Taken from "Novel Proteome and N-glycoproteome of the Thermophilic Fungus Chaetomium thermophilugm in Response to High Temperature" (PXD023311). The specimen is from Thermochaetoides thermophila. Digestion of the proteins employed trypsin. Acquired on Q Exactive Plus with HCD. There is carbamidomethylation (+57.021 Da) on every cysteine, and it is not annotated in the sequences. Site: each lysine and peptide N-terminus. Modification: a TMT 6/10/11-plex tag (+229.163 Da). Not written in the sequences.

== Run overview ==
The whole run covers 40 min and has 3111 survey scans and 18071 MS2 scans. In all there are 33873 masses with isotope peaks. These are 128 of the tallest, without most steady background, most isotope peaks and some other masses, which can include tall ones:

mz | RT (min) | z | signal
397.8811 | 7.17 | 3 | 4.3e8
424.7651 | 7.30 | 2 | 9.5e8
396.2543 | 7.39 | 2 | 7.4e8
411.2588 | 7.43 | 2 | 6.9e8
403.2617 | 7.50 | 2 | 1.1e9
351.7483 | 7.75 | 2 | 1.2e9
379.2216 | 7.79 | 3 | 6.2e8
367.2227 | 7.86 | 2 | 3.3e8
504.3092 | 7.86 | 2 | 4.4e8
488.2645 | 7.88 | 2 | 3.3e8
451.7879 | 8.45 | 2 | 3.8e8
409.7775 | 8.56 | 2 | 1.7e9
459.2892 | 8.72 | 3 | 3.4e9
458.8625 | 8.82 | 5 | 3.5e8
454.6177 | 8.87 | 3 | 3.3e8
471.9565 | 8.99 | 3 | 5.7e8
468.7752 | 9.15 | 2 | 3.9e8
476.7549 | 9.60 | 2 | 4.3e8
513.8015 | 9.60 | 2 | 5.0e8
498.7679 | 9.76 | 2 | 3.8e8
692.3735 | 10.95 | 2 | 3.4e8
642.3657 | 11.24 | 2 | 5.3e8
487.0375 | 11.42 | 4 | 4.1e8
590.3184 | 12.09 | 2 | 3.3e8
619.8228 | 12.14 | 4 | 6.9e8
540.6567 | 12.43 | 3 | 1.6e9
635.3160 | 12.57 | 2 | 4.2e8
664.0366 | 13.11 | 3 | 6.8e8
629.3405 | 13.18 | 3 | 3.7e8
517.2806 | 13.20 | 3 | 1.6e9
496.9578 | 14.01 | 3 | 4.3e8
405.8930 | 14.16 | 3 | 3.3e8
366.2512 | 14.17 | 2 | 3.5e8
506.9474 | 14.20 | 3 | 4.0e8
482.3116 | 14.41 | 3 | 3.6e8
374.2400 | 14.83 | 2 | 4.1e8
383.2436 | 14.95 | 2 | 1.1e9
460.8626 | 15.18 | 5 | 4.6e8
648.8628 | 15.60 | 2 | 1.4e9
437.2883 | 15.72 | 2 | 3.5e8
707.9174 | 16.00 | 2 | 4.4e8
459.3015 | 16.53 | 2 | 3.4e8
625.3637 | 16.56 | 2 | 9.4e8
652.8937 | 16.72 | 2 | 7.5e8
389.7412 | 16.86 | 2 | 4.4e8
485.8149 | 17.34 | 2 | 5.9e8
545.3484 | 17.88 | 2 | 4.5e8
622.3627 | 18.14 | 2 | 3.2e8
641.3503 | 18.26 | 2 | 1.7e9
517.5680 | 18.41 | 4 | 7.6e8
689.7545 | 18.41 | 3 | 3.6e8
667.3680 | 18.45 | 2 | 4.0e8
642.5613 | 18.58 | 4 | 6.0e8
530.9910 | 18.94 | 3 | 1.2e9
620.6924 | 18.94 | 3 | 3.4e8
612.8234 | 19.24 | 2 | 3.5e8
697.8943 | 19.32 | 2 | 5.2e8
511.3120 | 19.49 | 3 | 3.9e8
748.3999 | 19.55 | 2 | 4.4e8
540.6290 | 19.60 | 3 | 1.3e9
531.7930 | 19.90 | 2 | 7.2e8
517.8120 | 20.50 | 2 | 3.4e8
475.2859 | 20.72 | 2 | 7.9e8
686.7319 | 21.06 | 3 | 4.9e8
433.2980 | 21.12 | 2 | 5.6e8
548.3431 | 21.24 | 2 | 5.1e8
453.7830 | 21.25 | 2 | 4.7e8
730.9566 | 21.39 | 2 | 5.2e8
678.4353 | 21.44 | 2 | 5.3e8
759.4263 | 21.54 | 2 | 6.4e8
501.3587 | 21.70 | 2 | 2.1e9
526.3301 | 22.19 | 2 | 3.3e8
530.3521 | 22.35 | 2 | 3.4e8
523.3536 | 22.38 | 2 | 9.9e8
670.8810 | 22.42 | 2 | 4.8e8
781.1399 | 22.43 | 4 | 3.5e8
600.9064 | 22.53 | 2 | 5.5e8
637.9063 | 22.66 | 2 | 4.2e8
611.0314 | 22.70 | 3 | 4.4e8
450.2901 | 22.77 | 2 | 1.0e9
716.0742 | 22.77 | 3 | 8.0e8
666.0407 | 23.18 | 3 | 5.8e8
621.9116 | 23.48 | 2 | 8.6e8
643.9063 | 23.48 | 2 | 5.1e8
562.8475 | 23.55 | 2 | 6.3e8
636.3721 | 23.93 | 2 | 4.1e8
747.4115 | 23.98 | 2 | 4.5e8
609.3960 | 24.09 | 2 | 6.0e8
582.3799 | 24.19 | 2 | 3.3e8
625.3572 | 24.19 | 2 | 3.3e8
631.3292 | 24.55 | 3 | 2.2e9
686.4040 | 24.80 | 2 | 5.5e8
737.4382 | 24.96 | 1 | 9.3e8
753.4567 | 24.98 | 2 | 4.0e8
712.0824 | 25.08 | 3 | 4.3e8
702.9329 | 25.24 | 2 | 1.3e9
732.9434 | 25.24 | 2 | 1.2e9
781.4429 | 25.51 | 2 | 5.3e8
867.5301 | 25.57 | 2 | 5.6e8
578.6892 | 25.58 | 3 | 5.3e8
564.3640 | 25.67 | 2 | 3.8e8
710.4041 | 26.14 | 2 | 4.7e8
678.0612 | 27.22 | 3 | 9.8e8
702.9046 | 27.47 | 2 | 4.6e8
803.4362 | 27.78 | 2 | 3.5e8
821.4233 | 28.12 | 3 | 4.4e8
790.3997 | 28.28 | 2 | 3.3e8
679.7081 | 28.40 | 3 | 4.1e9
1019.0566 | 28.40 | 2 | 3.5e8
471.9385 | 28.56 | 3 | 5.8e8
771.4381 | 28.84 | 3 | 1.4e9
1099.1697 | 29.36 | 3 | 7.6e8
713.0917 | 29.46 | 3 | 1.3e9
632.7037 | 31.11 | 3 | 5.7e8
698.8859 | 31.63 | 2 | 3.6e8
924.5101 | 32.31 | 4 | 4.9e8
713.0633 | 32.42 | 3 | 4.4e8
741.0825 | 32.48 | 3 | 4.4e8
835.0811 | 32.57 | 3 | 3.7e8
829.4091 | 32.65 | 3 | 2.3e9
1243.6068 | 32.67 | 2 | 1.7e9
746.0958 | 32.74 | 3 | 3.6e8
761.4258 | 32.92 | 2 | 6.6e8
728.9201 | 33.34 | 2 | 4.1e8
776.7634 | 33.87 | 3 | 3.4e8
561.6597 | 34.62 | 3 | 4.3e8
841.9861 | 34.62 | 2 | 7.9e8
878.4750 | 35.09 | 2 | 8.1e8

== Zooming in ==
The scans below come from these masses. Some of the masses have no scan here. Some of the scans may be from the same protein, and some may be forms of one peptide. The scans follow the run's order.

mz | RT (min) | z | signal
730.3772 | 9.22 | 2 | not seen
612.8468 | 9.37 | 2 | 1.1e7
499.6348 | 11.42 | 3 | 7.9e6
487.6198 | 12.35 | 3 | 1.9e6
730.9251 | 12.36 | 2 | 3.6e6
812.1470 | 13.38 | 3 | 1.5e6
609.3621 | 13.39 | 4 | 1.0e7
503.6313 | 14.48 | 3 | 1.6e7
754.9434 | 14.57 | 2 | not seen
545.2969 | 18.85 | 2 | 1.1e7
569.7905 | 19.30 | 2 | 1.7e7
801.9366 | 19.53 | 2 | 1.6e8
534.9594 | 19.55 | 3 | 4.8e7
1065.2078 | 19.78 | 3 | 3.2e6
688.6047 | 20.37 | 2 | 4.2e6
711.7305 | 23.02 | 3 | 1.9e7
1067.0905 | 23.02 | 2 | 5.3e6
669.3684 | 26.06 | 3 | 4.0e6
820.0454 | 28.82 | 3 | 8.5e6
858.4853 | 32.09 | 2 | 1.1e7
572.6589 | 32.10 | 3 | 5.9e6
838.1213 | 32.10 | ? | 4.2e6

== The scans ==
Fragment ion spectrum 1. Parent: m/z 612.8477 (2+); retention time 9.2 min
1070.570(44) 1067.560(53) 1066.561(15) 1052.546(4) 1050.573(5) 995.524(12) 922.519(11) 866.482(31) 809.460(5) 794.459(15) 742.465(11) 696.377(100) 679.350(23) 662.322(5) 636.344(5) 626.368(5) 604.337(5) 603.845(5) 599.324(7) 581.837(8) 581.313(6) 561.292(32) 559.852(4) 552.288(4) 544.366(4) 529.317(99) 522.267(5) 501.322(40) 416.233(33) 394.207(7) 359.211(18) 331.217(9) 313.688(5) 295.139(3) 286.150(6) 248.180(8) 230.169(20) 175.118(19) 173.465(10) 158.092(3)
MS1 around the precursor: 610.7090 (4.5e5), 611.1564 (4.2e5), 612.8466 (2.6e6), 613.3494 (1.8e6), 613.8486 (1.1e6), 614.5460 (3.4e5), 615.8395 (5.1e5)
Peak identities: 175.12 y1 +R, 599.32 y5, 696.38 y6 +P, 809.46 y7 +I, 866.48 y8 +G, 359.21 b1 +E, 416.23 b2 +G, 529.32 b3 +I, 626.37 b4 +P, 794.46 b6 +PA, 922.52 b7 +Q, 1050.57 b8 +Q, 158.09 y1-NH3, 286.15 y2-NH3, 679.35 y6-NH3, 331.22 a1, 501.32 a3, 603.85 precursor-H2O++, 604.34 precursor-NH3++, 394.21 int PPAQ, 522.27 int PPAQQ, 230.17 intact tag
Assignment: EGIPPAQQR
Estimated confidence: confident
From: Ubiquitin-like protein (CTHT_0057450, G0SCJ4, Chaetomium thermophilum)

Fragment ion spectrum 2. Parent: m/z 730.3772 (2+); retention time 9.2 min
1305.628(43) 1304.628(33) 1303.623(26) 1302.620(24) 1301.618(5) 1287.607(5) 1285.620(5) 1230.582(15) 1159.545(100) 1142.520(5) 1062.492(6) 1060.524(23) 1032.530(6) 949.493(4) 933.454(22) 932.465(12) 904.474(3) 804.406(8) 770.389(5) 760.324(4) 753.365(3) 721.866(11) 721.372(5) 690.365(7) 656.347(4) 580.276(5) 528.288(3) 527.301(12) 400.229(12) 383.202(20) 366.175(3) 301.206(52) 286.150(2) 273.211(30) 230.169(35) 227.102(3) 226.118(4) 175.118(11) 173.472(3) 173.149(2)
Peak identities: 175.12 y1 +R, 400.23 y3 +PQ, 528.29 y4 +Q, 656.35 y5 +Q, 770.39 y6 +N, 933.45 y7 +Y, 1062.49 y8 +E, 1159.55 y9 +P, 580.28 y9++, 301.21 b1 +A, 527.30 b3 +PE, 690.37 b4 +Y, 804.41 b5 +N, 932.47 b6 +Q, 1060.52 b7 +Q, 286.15 y2-NH3, 383.20 y3-NH3, 753.37 y6-NH3, 1142.52 y9-NH3, 273.21 a1, 904.47 a6, 1032.53 a7, 721.37 precursor-H2O++, 721.87 precursor-NH3++, 226.12 int QP, 227.10 int PE, 760.32 int PEYNQQ, 230.17 intact tag
Assignment: APEYNQQPQR
Estimated confidence: confident
From: Ribosome recycling factor domain-containing protein (CTHT_0057350, G0SCI5, Chaetomium thermophilum)

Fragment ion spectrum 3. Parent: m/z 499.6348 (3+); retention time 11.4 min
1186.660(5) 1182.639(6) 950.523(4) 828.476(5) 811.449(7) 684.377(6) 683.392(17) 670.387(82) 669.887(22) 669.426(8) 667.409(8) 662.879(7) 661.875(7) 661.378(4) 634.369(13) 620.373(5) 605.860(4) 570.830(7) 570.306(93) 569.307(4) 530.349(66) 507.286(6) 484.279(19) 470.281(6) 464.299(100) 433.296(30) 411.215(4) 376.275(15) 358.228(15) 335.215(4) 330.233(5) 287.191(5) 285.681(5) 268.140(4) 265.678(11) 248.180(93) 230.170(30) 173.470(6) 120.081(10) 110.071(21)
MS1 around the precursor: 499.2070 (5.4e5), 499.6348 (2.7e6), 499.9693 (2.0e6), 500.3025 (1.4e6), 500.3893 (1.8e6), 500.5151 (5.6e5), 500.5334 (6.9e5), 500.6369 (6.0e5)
Peak identities: 376.28 y1 +K, 433.30 y2 +G, 530.35 y3 +P, 265.68 y3++, 464.30 y6++ +LQR, 605.86 y9++ +APD, 287.19 b1 +G, 358.23 b2 +A, 570.31 b4 +PD, 683.39 b5 +L, 811.45 b6 +Q, 484.28 b7++ +R, 669.43 y4-NH3, 335.22 y4-NH3++, 950.52 b7-NH3, 330.23 a2, 230.17 intact tag
Assignment: GAPDLQRPGK
Estimated confidence: confident
From: Grh/CP2 DB domain-containing protein (CTHT_0017400, G0S2J0, Chaetomium thermophilum)

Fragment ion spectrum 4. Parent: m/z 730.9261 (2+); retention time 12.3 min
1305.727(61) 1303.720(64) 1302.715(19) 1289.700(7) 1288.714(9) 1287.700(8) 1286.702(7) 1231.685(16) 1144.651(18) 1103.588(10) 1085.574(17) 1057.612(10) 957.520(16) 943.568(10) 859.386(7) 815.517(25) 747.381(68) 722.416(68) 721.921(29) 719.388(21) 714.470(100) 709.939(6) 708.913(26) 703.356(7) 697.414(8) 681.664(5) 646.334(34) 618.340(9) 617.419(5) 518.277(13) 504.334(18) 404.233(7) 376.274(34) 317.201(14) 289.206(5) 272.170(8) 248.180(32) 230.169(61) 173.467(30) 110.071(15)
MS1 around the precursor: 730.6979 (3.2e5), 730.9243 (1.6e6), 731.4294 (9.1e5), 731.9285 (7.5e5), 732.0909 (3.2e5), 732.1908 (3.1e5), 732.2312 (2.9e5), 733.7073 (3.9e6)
Peak identities: 376.27 y1 +K, 504.33 y2 +Q, 617.42 y3 +L, 714.47 y4 +P, 815.52 y5 +T, 943.57 y6 +Q, 1057.61 y7 +N, 1144.65 y8 +S, 317.20 b1 +S, 404.23 b2 +S, 518.28 b3 +N, 646.33 b4 +Q, 747.38 b5 +T, 957.52 b7 +PL, 1085.57 b8 +Q, 289.21 a1, 618.34 a4, 719.39 a5, 721.92 precursor-H2O++, 722.42 precursor-NH3++, 230.17 intact tag
Assignment: SSNQTPLQK
Estimated confidence: confident
From: Phosphatase 2C-like protein (CTHT_0026620, G0S6L3, Chaetomium thermophilum)

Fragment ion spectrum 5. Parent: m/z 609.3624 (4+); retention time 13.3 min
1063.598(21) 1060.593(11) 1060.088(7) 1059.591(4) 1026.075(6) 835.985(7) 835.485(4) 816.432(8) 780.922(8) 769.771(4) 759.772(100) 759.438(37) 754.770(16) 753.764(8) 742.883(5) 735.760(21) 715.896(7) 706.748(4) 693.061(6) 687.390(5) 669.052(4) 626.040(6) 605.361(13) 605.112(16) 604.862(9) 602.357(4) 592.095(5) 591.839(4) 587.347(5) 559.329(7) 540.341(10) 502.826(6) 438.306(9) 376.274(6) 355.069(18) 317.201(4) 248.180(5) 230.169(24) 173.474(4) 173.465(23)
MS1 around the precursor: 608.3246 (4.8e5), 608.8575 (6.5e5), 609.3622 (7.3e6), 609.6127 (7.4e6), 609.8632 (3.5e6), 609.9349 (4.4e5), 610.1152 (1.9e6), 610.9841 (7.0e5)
Peak identities: 376.27 y1 +K, 438.31 y4++ +AAK, 502.83 y5++ +E, 540.34 y8+++ +KQE, 626.04 y10+++ +QE, 669.05 y11+++ +E, 706.75 y12+++ +I, 317.20 b1 +S, 559.33 b3 +IE, 687.39 b4 +Q, 816.43 b5 +E, 587.35 b6++ +K, 715.90 b8++ +QE, 604.86 precursor-H2O++++, 605.11 precursor-NH3++++, 230.17 intact tag, 605.36 precursor-NH3++++ 13C
Assignment: SIEQEKQEEAAKK
Estimated confidence: confident
From: Proteasome subunit alpha type (CTHT_0069850, G0SHF6, Chaetomium thermophilum)

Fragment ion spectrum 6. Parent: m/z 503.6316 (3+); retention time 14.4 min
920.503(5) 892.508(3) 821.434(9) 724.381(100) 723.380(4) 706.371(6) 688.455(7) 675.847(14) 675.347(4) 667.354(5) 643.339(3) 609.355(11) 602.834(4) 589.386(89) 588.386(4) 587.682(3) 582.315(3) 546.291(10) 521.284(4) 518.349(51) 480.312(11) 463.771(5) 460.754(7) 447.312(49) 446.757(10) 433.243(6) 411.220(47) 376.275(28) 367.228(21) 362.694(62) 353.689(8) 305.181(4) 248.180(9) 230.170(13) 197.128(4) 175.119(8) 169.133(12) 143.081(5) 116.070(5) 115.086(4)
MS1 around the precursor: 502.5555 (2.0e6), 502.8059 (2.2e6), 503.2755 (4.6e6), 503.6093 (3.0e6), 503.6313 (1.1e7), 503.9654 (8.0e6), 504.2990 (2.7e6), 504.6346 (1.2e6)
Peak identities: 376.28 y1 +K, 447.31 y2 +A, 518.35 y3 +A, 589.39 y4 +A, 688.46 y5 +V, 367.23 b1 +H, 480.31 b2 +I, 609.36 b3 +E, 305.18 b3++, 724.38 b4 +D, 362.69 b4++, 821.43 b5 +P, 411.22 b5++, 920.50 b6 +V, 460.75 b6++, 706.37 b4-H2O, 353.69 b4-H2O++, 892.51 a6, 115.09 int AA-CO, 143.08 int AA, 169.13 int PV-CO, 197.13 int PV, 230.17 intact tag
Assignment: HIEDPVAAAK
Estimated confidence: confident
From: Phosphatase 2C-like protein (CTHT_0026620, G0S6L3, Chaetomium thermophilum)

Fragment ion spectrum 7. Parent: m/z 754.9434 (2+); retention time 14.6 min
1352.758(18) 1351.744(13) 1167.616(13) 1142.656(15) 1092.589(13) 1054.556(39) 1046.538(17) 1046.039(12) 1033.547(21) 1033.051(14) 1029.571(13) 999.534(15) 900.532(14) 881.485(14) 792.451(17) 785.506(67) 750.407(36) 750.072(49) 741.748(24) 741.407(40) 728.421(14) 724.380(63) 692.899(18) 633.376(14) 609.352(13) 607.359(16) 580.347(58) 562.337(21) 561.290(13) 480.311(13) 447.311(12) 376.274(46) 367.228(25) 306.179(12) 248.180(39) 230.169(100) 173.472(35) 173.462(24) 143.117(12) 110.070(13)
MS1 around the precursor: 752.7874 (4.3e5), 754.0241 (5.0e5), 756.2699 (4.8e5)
The same neutral mass as scan 6, at another charge and at about the same time. The peaks in common include that scan's b1, b2, b3, b4, y1 and y2.
Peak identities: 376.27 y1 +K, 447.31 y2 +A, 785.51 y6, 900.53 y7 +D, 1029.57 y8 +E, 1142.66 y9 +I, 367.23 b1 +H, 480.31 b2 +I, 609.35 b3 +E, 724.38 b4 +D, 110.07 imm H, 230.17 intact tag
Assignment: HIEDPVAAAK
Estimated confidence: confident
From: Phosphatase 2C-like protein (CTHT_0026620, G0S6L3, Chaetomium thermophilum)

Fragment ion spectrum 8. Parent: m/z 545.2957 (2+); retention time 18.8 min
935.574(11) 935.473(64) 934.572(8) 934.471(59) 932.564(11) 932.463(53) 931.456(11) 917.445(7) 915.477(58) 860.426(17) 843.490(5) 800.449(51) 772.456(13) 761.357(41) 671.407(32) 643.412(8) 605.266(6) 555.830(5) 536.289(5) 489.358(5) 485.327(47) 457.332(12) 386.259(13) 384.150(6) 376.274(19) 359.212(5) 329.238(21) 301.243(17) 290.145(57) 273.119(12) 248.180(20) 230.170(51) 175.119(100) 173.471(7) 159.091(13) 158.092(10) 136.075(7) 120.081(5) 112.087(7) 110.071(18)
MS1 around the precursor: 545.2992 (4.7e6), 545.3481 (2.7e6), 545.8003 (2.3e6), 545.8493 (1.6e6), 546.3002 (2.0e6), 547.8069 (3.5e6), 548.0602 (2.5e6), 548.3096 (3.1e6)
Peak identities: 175.12 y1 +R, 290.15 y2 +D, 605.27 y4 +WE, 761.36 y6 +GV, 329.24 b1 +V, 386.26 b2 +G, 485.33 b3 +V, 671.41 b4 +W, 800.45 b5 +E, 915.48 b6 +D, 158.09 y1-NH3, 273.12 y2-NH3, 301.24 a1, 457.33 a3, 643.41 a4, 772.46 a5, 536.29 precursor-H2O++, 112.09 imm R-NH3, 159.09 imm W, 230.17 intact tag
Assignment: VGVWEDR
Estimated confidence: confident
From: Phosphatase 2C-like protein (CTHT_0026620, G0S6L3, Chaetomium thermophilum)

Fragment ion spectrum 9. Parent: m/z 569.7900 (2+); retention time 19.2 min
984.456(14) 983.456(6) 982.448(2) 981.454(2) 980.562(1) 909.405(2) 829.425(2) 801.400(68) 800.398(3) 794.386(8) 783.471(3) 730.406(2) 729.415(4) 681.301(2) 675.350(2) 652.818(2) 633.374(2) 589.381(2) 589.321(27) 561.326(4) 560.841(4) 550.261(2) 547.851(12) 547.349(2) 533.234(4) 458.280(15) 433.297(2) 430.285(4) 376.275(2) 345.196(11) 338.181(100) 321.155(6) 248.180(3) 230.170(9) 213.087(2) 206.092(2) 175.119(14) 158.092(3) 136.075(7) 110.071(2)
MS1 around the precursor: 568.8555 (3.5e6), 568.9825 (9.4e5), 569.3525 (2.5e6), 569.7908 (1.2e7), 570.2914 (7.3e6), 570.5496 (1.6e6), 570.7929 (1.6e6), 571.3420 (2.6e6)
Peak identities: 175.12 y1 +R, 338.18 y2 +Y, 550.26 y4 +PD, 681.30 y5 +M, 794.39 y6 +L, 345.20 b1 +D, 458.28 b2 +L, 589.32 b3 +M, 801.40 b5 +PD, 158.09 y1-NH3, 321.16 y2-NH3, 533.23 y4-NH3, 430.29 a2, 561.33 a3, 213.09 int PD, 136.08 imm Y, 230.17 intact tag
Assignment: DLMPDYR
Estimated confidence: confident
From: D-amino-acid oxidase-like protein (CTHT_0037050, G0S7P3, Chaetomium thermophilum)

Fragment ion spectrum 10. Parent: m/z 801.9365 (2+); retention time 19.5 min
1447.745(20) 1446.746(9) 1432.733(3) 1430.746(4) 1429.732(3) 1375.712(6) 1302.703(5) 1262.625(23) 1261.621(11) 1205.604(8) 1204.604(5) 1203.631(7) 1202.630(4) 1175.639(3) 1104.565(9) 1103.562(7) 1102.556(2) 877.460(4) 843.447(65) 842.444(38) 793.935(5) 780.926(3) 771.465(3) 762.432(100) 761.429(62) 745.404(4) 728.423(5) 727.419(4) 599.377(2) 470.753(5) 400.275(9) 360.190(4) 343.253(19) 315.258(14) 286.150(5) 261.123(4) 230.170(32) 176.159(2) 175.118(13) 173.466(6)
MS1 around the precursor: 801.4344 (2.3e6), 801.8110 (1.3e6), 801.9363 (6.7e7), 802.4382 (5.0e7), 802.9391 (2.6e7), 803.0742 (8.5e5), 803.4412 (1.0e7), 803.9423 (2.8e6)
Peak identities: 175.12 y1 +R, 761.43 y6, 343.25 b1 +L, 400.28 b2 +G, 727.42 b5 +PTE, 842.44 b6 +D, 1102.56 b8 +PY, 286.15 y2-NH3, 315.26 a1, 360.19 int PYV, 230.17 intact tag
Assignment: LGPTEDPYVVQR
Estimated confidence: confident
From: PH domain-containing protein (CTHT_0043960, G0S8Z2, Chaetomium thermophilum)

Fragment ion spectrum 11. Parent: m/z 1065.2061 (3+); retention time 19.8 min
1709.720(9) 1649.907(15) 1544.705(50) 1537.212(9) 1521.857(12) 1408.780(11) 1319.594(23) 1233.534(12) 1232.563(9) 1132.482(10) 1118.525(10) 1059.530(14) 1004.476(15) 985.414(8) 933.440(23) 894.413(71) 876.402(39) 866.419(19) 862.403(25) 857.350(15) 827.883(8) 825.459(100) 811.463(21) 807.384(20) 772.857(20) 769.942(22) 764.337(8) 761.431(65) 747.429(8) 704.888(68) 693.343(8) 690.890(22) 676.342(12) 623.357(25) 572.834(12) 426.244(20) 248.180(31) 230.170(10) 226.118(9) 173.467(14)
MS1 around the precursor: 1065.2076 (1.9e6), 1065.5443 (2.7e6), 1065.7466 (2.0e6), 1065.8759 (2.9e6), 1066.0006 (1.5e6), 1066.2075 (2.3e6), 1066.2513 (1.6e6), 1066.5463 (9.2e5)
Peak identities: 426.24 y4, 676.34 y6 +SY, 862.40 y8 +GE, 933.44 y9 +A, 1004.48 y10 +A, 1118.53 y11 +N, 1232.56 y12 +N, 1319.59 y13 +S, 1544.71 y15 +PQ, 772.86 y15++, 572.83 b6++, 623.36 b7++ +T, 1408.78 b8 +Y, 704.89 b8++, 1521.86 b9 +L, 761.43 b9++, 1649.91 b10 +Q, 825.46 b10++, 764.34 y15-NH3++, 827.88 y16-H2O++, 1059.53 precursor-NH3+++, 226.12 int QP, 230.17 intact tag
Assignment: LGKEEETYLQPQSNNAAGESYPGPR
Estimated confidence: confident
From: Phosphatase 2C-like protein (CTHT_0026620, G0S6L3, Chaetomium thermophilum)

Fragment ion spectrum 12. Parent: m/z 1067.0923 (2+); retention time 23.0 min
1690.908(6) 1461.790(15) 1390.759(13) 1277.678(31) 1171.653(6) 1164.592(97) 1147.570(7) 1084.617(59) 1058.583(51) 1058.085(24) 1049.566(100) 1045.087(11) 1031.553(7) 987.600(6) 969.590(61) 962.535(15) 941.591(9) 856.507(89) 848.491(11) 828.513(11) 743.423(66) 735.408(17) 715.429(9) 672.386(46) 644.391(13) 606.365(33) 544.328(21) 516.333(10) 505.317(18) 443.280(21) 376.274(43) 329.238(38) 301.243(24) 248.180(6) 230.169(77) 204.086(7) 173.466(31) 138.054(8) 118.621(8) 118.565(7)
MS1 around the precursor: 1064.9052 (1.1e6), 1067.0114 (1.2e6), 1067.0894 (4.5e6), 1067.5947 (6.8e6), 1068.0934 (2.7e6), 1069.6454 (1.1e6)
Peak identities: 376.27 y1 +K, 505.32 y2 +E, 606.37 y3 +T, 735.41 y4 +E, 848.49 y5 +L, 962.54 y6 +N, 1049.57 y7 +S, 1164.59 y8 +N[Deamidated], 1277.68 y9 +I, 1390.76 y10 +L, 1461.79 y11 +A, 1690.91 y13 +TQ, 329.24 b1 +V, 443.28 b2 +N, 544.33 b3 +T, 672.39 b4 +Q, 743.42 b5 +A, 856.51 b6 +L, 969.59 b7 +I, 1084.62 b8 +N[Deamidated], 1171.65 b9 +S, 1031.55 y7-H2O, 1147.57 y8-NH3, 301.24 a1, 516.33 a3, 644.39 a4, 715.43 a5, 828.51 a6, 941.59 a7, 1058.09 precursor-H2O++, 1058.58 precursor-NH3++, 230.17 intact tag
Assignment: VNTQALIN[Deamidated]SNLETEK
Estimated confidence: confident
From: PH domain-containing protein (CTHT_0043960, G0S8Z2, Chaetomium thermophilum)

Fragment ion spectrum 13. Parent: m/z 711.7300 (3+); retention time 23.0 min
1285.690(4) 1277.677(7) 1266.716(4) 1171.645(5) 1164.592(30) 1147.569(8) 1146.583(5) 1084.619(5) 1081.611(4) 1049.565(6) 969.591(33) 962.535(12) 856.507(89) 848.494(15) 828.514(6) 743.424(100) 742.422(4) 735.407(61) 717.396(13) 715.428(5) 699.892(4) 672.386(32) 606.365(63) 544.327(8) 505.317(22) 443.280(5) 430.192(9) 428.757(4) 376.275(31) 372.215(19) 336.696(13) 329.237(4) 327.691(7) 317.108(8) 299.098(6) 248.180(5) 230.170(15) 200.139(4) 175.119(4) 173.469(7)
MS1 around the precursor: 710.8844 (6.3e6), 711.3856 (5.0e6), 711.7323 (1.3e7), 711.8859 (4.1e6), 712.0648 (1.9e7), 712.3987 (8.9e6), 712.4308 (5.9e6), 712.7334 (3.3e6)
The same neutral mass as scan 12, at another charge and at about the same time. The peaks in common include scan 12's y2, y3, y4, y5, y6, y7, y8 and y9.
Peak identities: 376.28 y1 +K, 505.32 y2 +E, 606.37 y3 +T, 735.41 y4 +E, 848.49 y5 +L, 962.54 y6 +N, 1049.57 y7 +S, 1164.59 y8 +N[Deamidated], 1277.68 y9 +I, 329.24 b1 +V, 443.28 b2 +N, 544.33 b3 +T, 672.39 b4 +Q, 743.42 b5 +A, 856.51 b6 +L, 969.59 b7 +I, 1084.62 b8 +N[Deamidated], 1171.65 b9 +S, 1285.69 b10 +N, 717.40 y4-H2O, 1146.58 y8-H2O, 1147.57 y8-NH3, 715.43 a5, 828.51 a6, 299.10 int N[Deamidated]SN-H2O, 317.11 int N[Deamidated]SN, 430.19 int IN[Deamidated]SN, 230.17 intact tag
Assignment: VNTQALIN[Deamidated]SNLETEK
Estimated confidence: confident
From: PH domain-containing protein (CTHT_0043960, G0S8Z2, Chaetomium thermophilum)

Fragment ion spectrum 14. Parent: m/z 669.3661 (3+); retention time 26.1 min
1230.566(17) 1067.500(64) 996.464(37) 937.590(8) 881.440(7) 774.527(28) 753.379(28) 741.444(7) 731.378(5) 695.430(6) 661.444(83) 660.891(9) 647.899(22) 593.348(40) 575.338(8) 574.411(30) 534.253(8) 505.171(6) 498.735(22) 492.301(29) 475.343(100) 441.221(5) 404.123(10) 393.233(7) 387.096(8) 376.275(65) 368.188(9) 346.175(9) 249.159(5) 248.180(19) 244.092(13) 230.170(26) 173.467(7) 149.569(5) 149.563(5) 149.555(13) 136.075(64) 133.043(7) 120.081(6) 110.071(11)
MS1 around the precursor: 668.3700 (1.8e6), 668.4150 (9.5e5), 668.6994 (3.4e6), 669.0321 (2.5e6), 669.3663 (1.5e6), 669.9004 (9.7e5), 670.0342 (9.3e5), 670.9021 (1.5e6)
Peak identities: -
Assignment: none found

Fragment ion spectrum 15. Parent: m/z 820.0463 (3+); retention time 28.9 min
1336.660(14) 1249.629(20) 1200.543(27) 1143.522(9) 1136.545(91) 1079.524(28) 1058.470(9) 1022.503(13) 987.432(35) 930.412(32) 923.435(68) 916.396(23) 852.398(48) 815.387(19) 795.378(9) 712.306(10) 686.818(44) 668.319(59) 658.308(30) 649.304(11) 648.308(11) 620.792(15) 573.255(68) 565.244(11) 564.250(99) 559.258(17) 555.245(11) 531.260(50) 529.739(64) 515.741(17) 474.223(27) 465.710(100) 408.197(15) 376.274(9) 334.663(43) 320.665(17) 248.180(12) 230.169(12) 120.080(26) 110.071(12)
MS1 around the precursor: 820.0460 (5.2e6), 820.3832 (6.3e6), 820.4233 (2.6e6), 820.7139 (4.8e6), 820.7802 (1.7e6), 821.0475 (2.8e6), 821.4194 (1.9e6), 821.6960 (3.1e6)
Peak identities: 565.24 y4, 712.31 y5 +F, 916.40 y7 +GF, 987.43 y8 +A, 1143.52 y10 +GV, 1200.54 y11 +G, 531.26 b3 +EGD, 668.32 b4 +H, 334.66 b4++, 815.39 b5 +F, 408.20 b5++, 930.41 b6 +D, 465.71 b6++, 1058.47 b7 +Q, 529.74 b7++, 573.26 b8++ +S, 658.31 b10++ +LG, 686.82 b11++ +G, 795.38 y6-CH4SO, 852.40 y7-CH4SO, 923.44 y8-CH4SO, 1022.50 y9-CH4SO, 1079.52 y10-CH4SO, 1136.55 y11-CH4SO, 1249.63 y12-CH4SO, 648.31 y12-H2O++, 1336.66 y13-CH4SO, 564.25 b8-H2O++, 620.79 b9-H2O++, 649.30 b10-H2O++, 110.07 imm H, 120.08 imm F, 230.17 intact tag
Assignment: EGDHFDQSLGGVAGFFENM[Oxidation]R
Estimated confidence: confident
From: PH domain-containing protein (CTHT_0043960, G0S8Z2, Chaetomium thermophilum)

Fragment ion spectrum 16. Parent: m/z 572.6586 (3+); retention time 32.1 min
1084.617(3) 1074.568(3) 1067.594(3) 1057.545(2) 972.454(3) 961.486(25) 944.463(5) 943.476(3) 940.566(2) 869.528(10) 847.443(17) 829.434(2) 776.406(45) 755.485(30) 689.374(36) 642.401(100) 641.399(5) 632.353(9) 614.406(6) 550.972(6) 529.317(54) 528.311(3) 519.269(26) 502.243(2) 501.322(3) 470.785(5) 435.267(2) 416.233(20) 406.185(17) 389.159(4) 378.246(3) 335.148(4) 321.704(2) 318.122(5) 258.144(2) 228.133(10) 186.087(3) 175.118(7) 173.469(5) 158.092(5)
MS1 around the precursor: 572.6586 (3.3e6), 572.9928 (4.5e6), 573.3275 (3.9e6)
Peak identities: 175.12 y1 +R, 335.15 y2 +C, 406.19 y3 +A, 519.27 y4 +L, 632.35 y5 +L, 689.37 y6 +G, 776.41 y7 +S, 847.44 y8 +A, 961.49 y9 +N, 1074.57 y10 +I, 416.23 b2 +AD, 529.32 b3 +I, 642.40 b4 +I, 755.49 b5 +I, 869.53 b6 +N, 940.57 b7 +A, 1084.62 b9 +SG, 158.09 y1-NH3, 318.12 y2-NH3, 389.16 y3-NH3, 502.24 y4-NH3, 829.43 y8-H2O, 943.48 y9-H2O, 944.46 y9-NH3, 1057.55 y10-NH3, 1067.59 b9-NH3, 501.32 a3, 614.41 a4, 186.09 int NA, 228.13 int IN, 258.14 int SGL
Assignment: ADIIINASGLLACR
Estimated confidence: confident
From: D-amino-acid oxidase-like protein (CTHT_0037050, G0S7P3, Chaetomium thermophilum)

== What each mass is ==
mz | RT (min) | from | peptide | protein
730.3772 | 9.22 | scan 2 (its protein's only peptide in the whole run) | APEYNQQPQR | Ribosome recycling factor domain-containing protein (G0SCI5) (rests on one peptide)
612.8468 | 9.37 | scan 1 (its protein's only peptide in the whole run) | EGIPPAQQR | Ubiquitin-like protein (G0SCJ4) (rests on one peptide)
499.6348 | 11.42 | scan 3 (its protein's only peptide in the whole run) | GAPDLQRPGK | Grh/CP2 DB domain-containing protein (G0S2J0) (rests on one peptide)
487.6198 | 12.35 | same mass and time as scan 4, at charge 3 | SSNQTPLQK | Phosphatase 2C-like protein (G0S6L3)
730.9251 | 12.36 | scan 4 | SSNQTPLQK | Phosphatase 2C-like protein (G0S6L3)
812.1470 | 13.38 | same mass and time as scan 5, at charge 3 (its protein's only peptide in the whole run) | SIEQEKQEEAAKK | Proteasome subunit alpha type (G0SHF6) (rests on one peptide)
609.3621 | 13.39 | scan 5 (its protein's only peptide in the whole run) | SIEQEKQEEAAKK | Proteasome subunit alpha type (G0SHF6) (rests on one peptide)
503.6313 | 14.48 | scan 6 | HIEDPVAAAK | Phosphatase 2C-like protein (G0S6L3)
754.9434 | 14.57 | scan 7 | HIEDPVAAAK | Phosphatase 2C-like protein (G0S6L3)
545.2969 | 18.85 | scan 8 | VGVWEDR | Phosphatase 2C-like protein (G0S6L3)
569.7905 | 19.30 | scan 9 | DLMPDYR | D-amino-acid oxidase-like protein (G0S7P3)
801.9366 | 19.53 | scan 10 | LGPTEDPYVVQR | PH domain-containing protein (G0S8Z2)
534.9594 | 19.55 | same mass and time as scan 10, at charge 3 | LGPTEDPYVVQR | PH domain-containing protein (G0S8Z2)
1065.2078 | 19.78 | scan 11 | LGKEEETYLQPQSNNAAGESYPGPR | Phosphatase 2C-like protein (G0S6L3)
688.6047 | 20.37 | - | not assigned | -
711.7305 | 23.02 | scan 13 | VNTQALIN[Deamidated]SNLETEK | PH domain-containing protein (G0S8Z2)
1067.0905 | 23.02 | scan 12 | VNTQALIN[Deamidated]SNLETEK | PH domain-containing protein (G0S8Z2)
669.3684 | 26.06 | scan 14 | not assigned | -
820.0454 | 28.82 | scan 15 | EGDHFDQSLGGVAGFFENM[Oxidation]R | PH domain-containing protein (G0S8Z2)
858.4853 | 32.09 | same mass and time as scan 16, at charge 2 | ADIIINASGLLACR | D-amino-acid oxidase-like protein (G0S7P3)
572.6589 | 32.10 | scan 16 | ADIIINASGLLACR | D-amino-acid oxidase-like protein (G0S7P3)
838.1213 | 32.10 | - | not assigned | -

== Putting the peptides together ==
- Scans 4, 6, 7, 8 and 11: 4 peptides of Phosphatase 2C-like protein (CTHT_0026620, G0S6L3, Chaetomium thermophilum). These scans cover residues 92-125, 130-136 and 413-422 of its 573 residues.
- Scans 9 and 16: 2 peptides of D-amino-acid oxidase-like protein (CTHT_0037050, G0S7P3, Chaetomium thermophilum). These scans cover residues 117-123 and 186-199 of its 361 residues.
- Scans 10, 12, 13 and 15: 3 peptides of PH domain-containing protein (CTHT_0043960, G0S8Z2, Chaetomium thermophilum). These scans cover residues 145-179 and 242-253 of its 550 residues.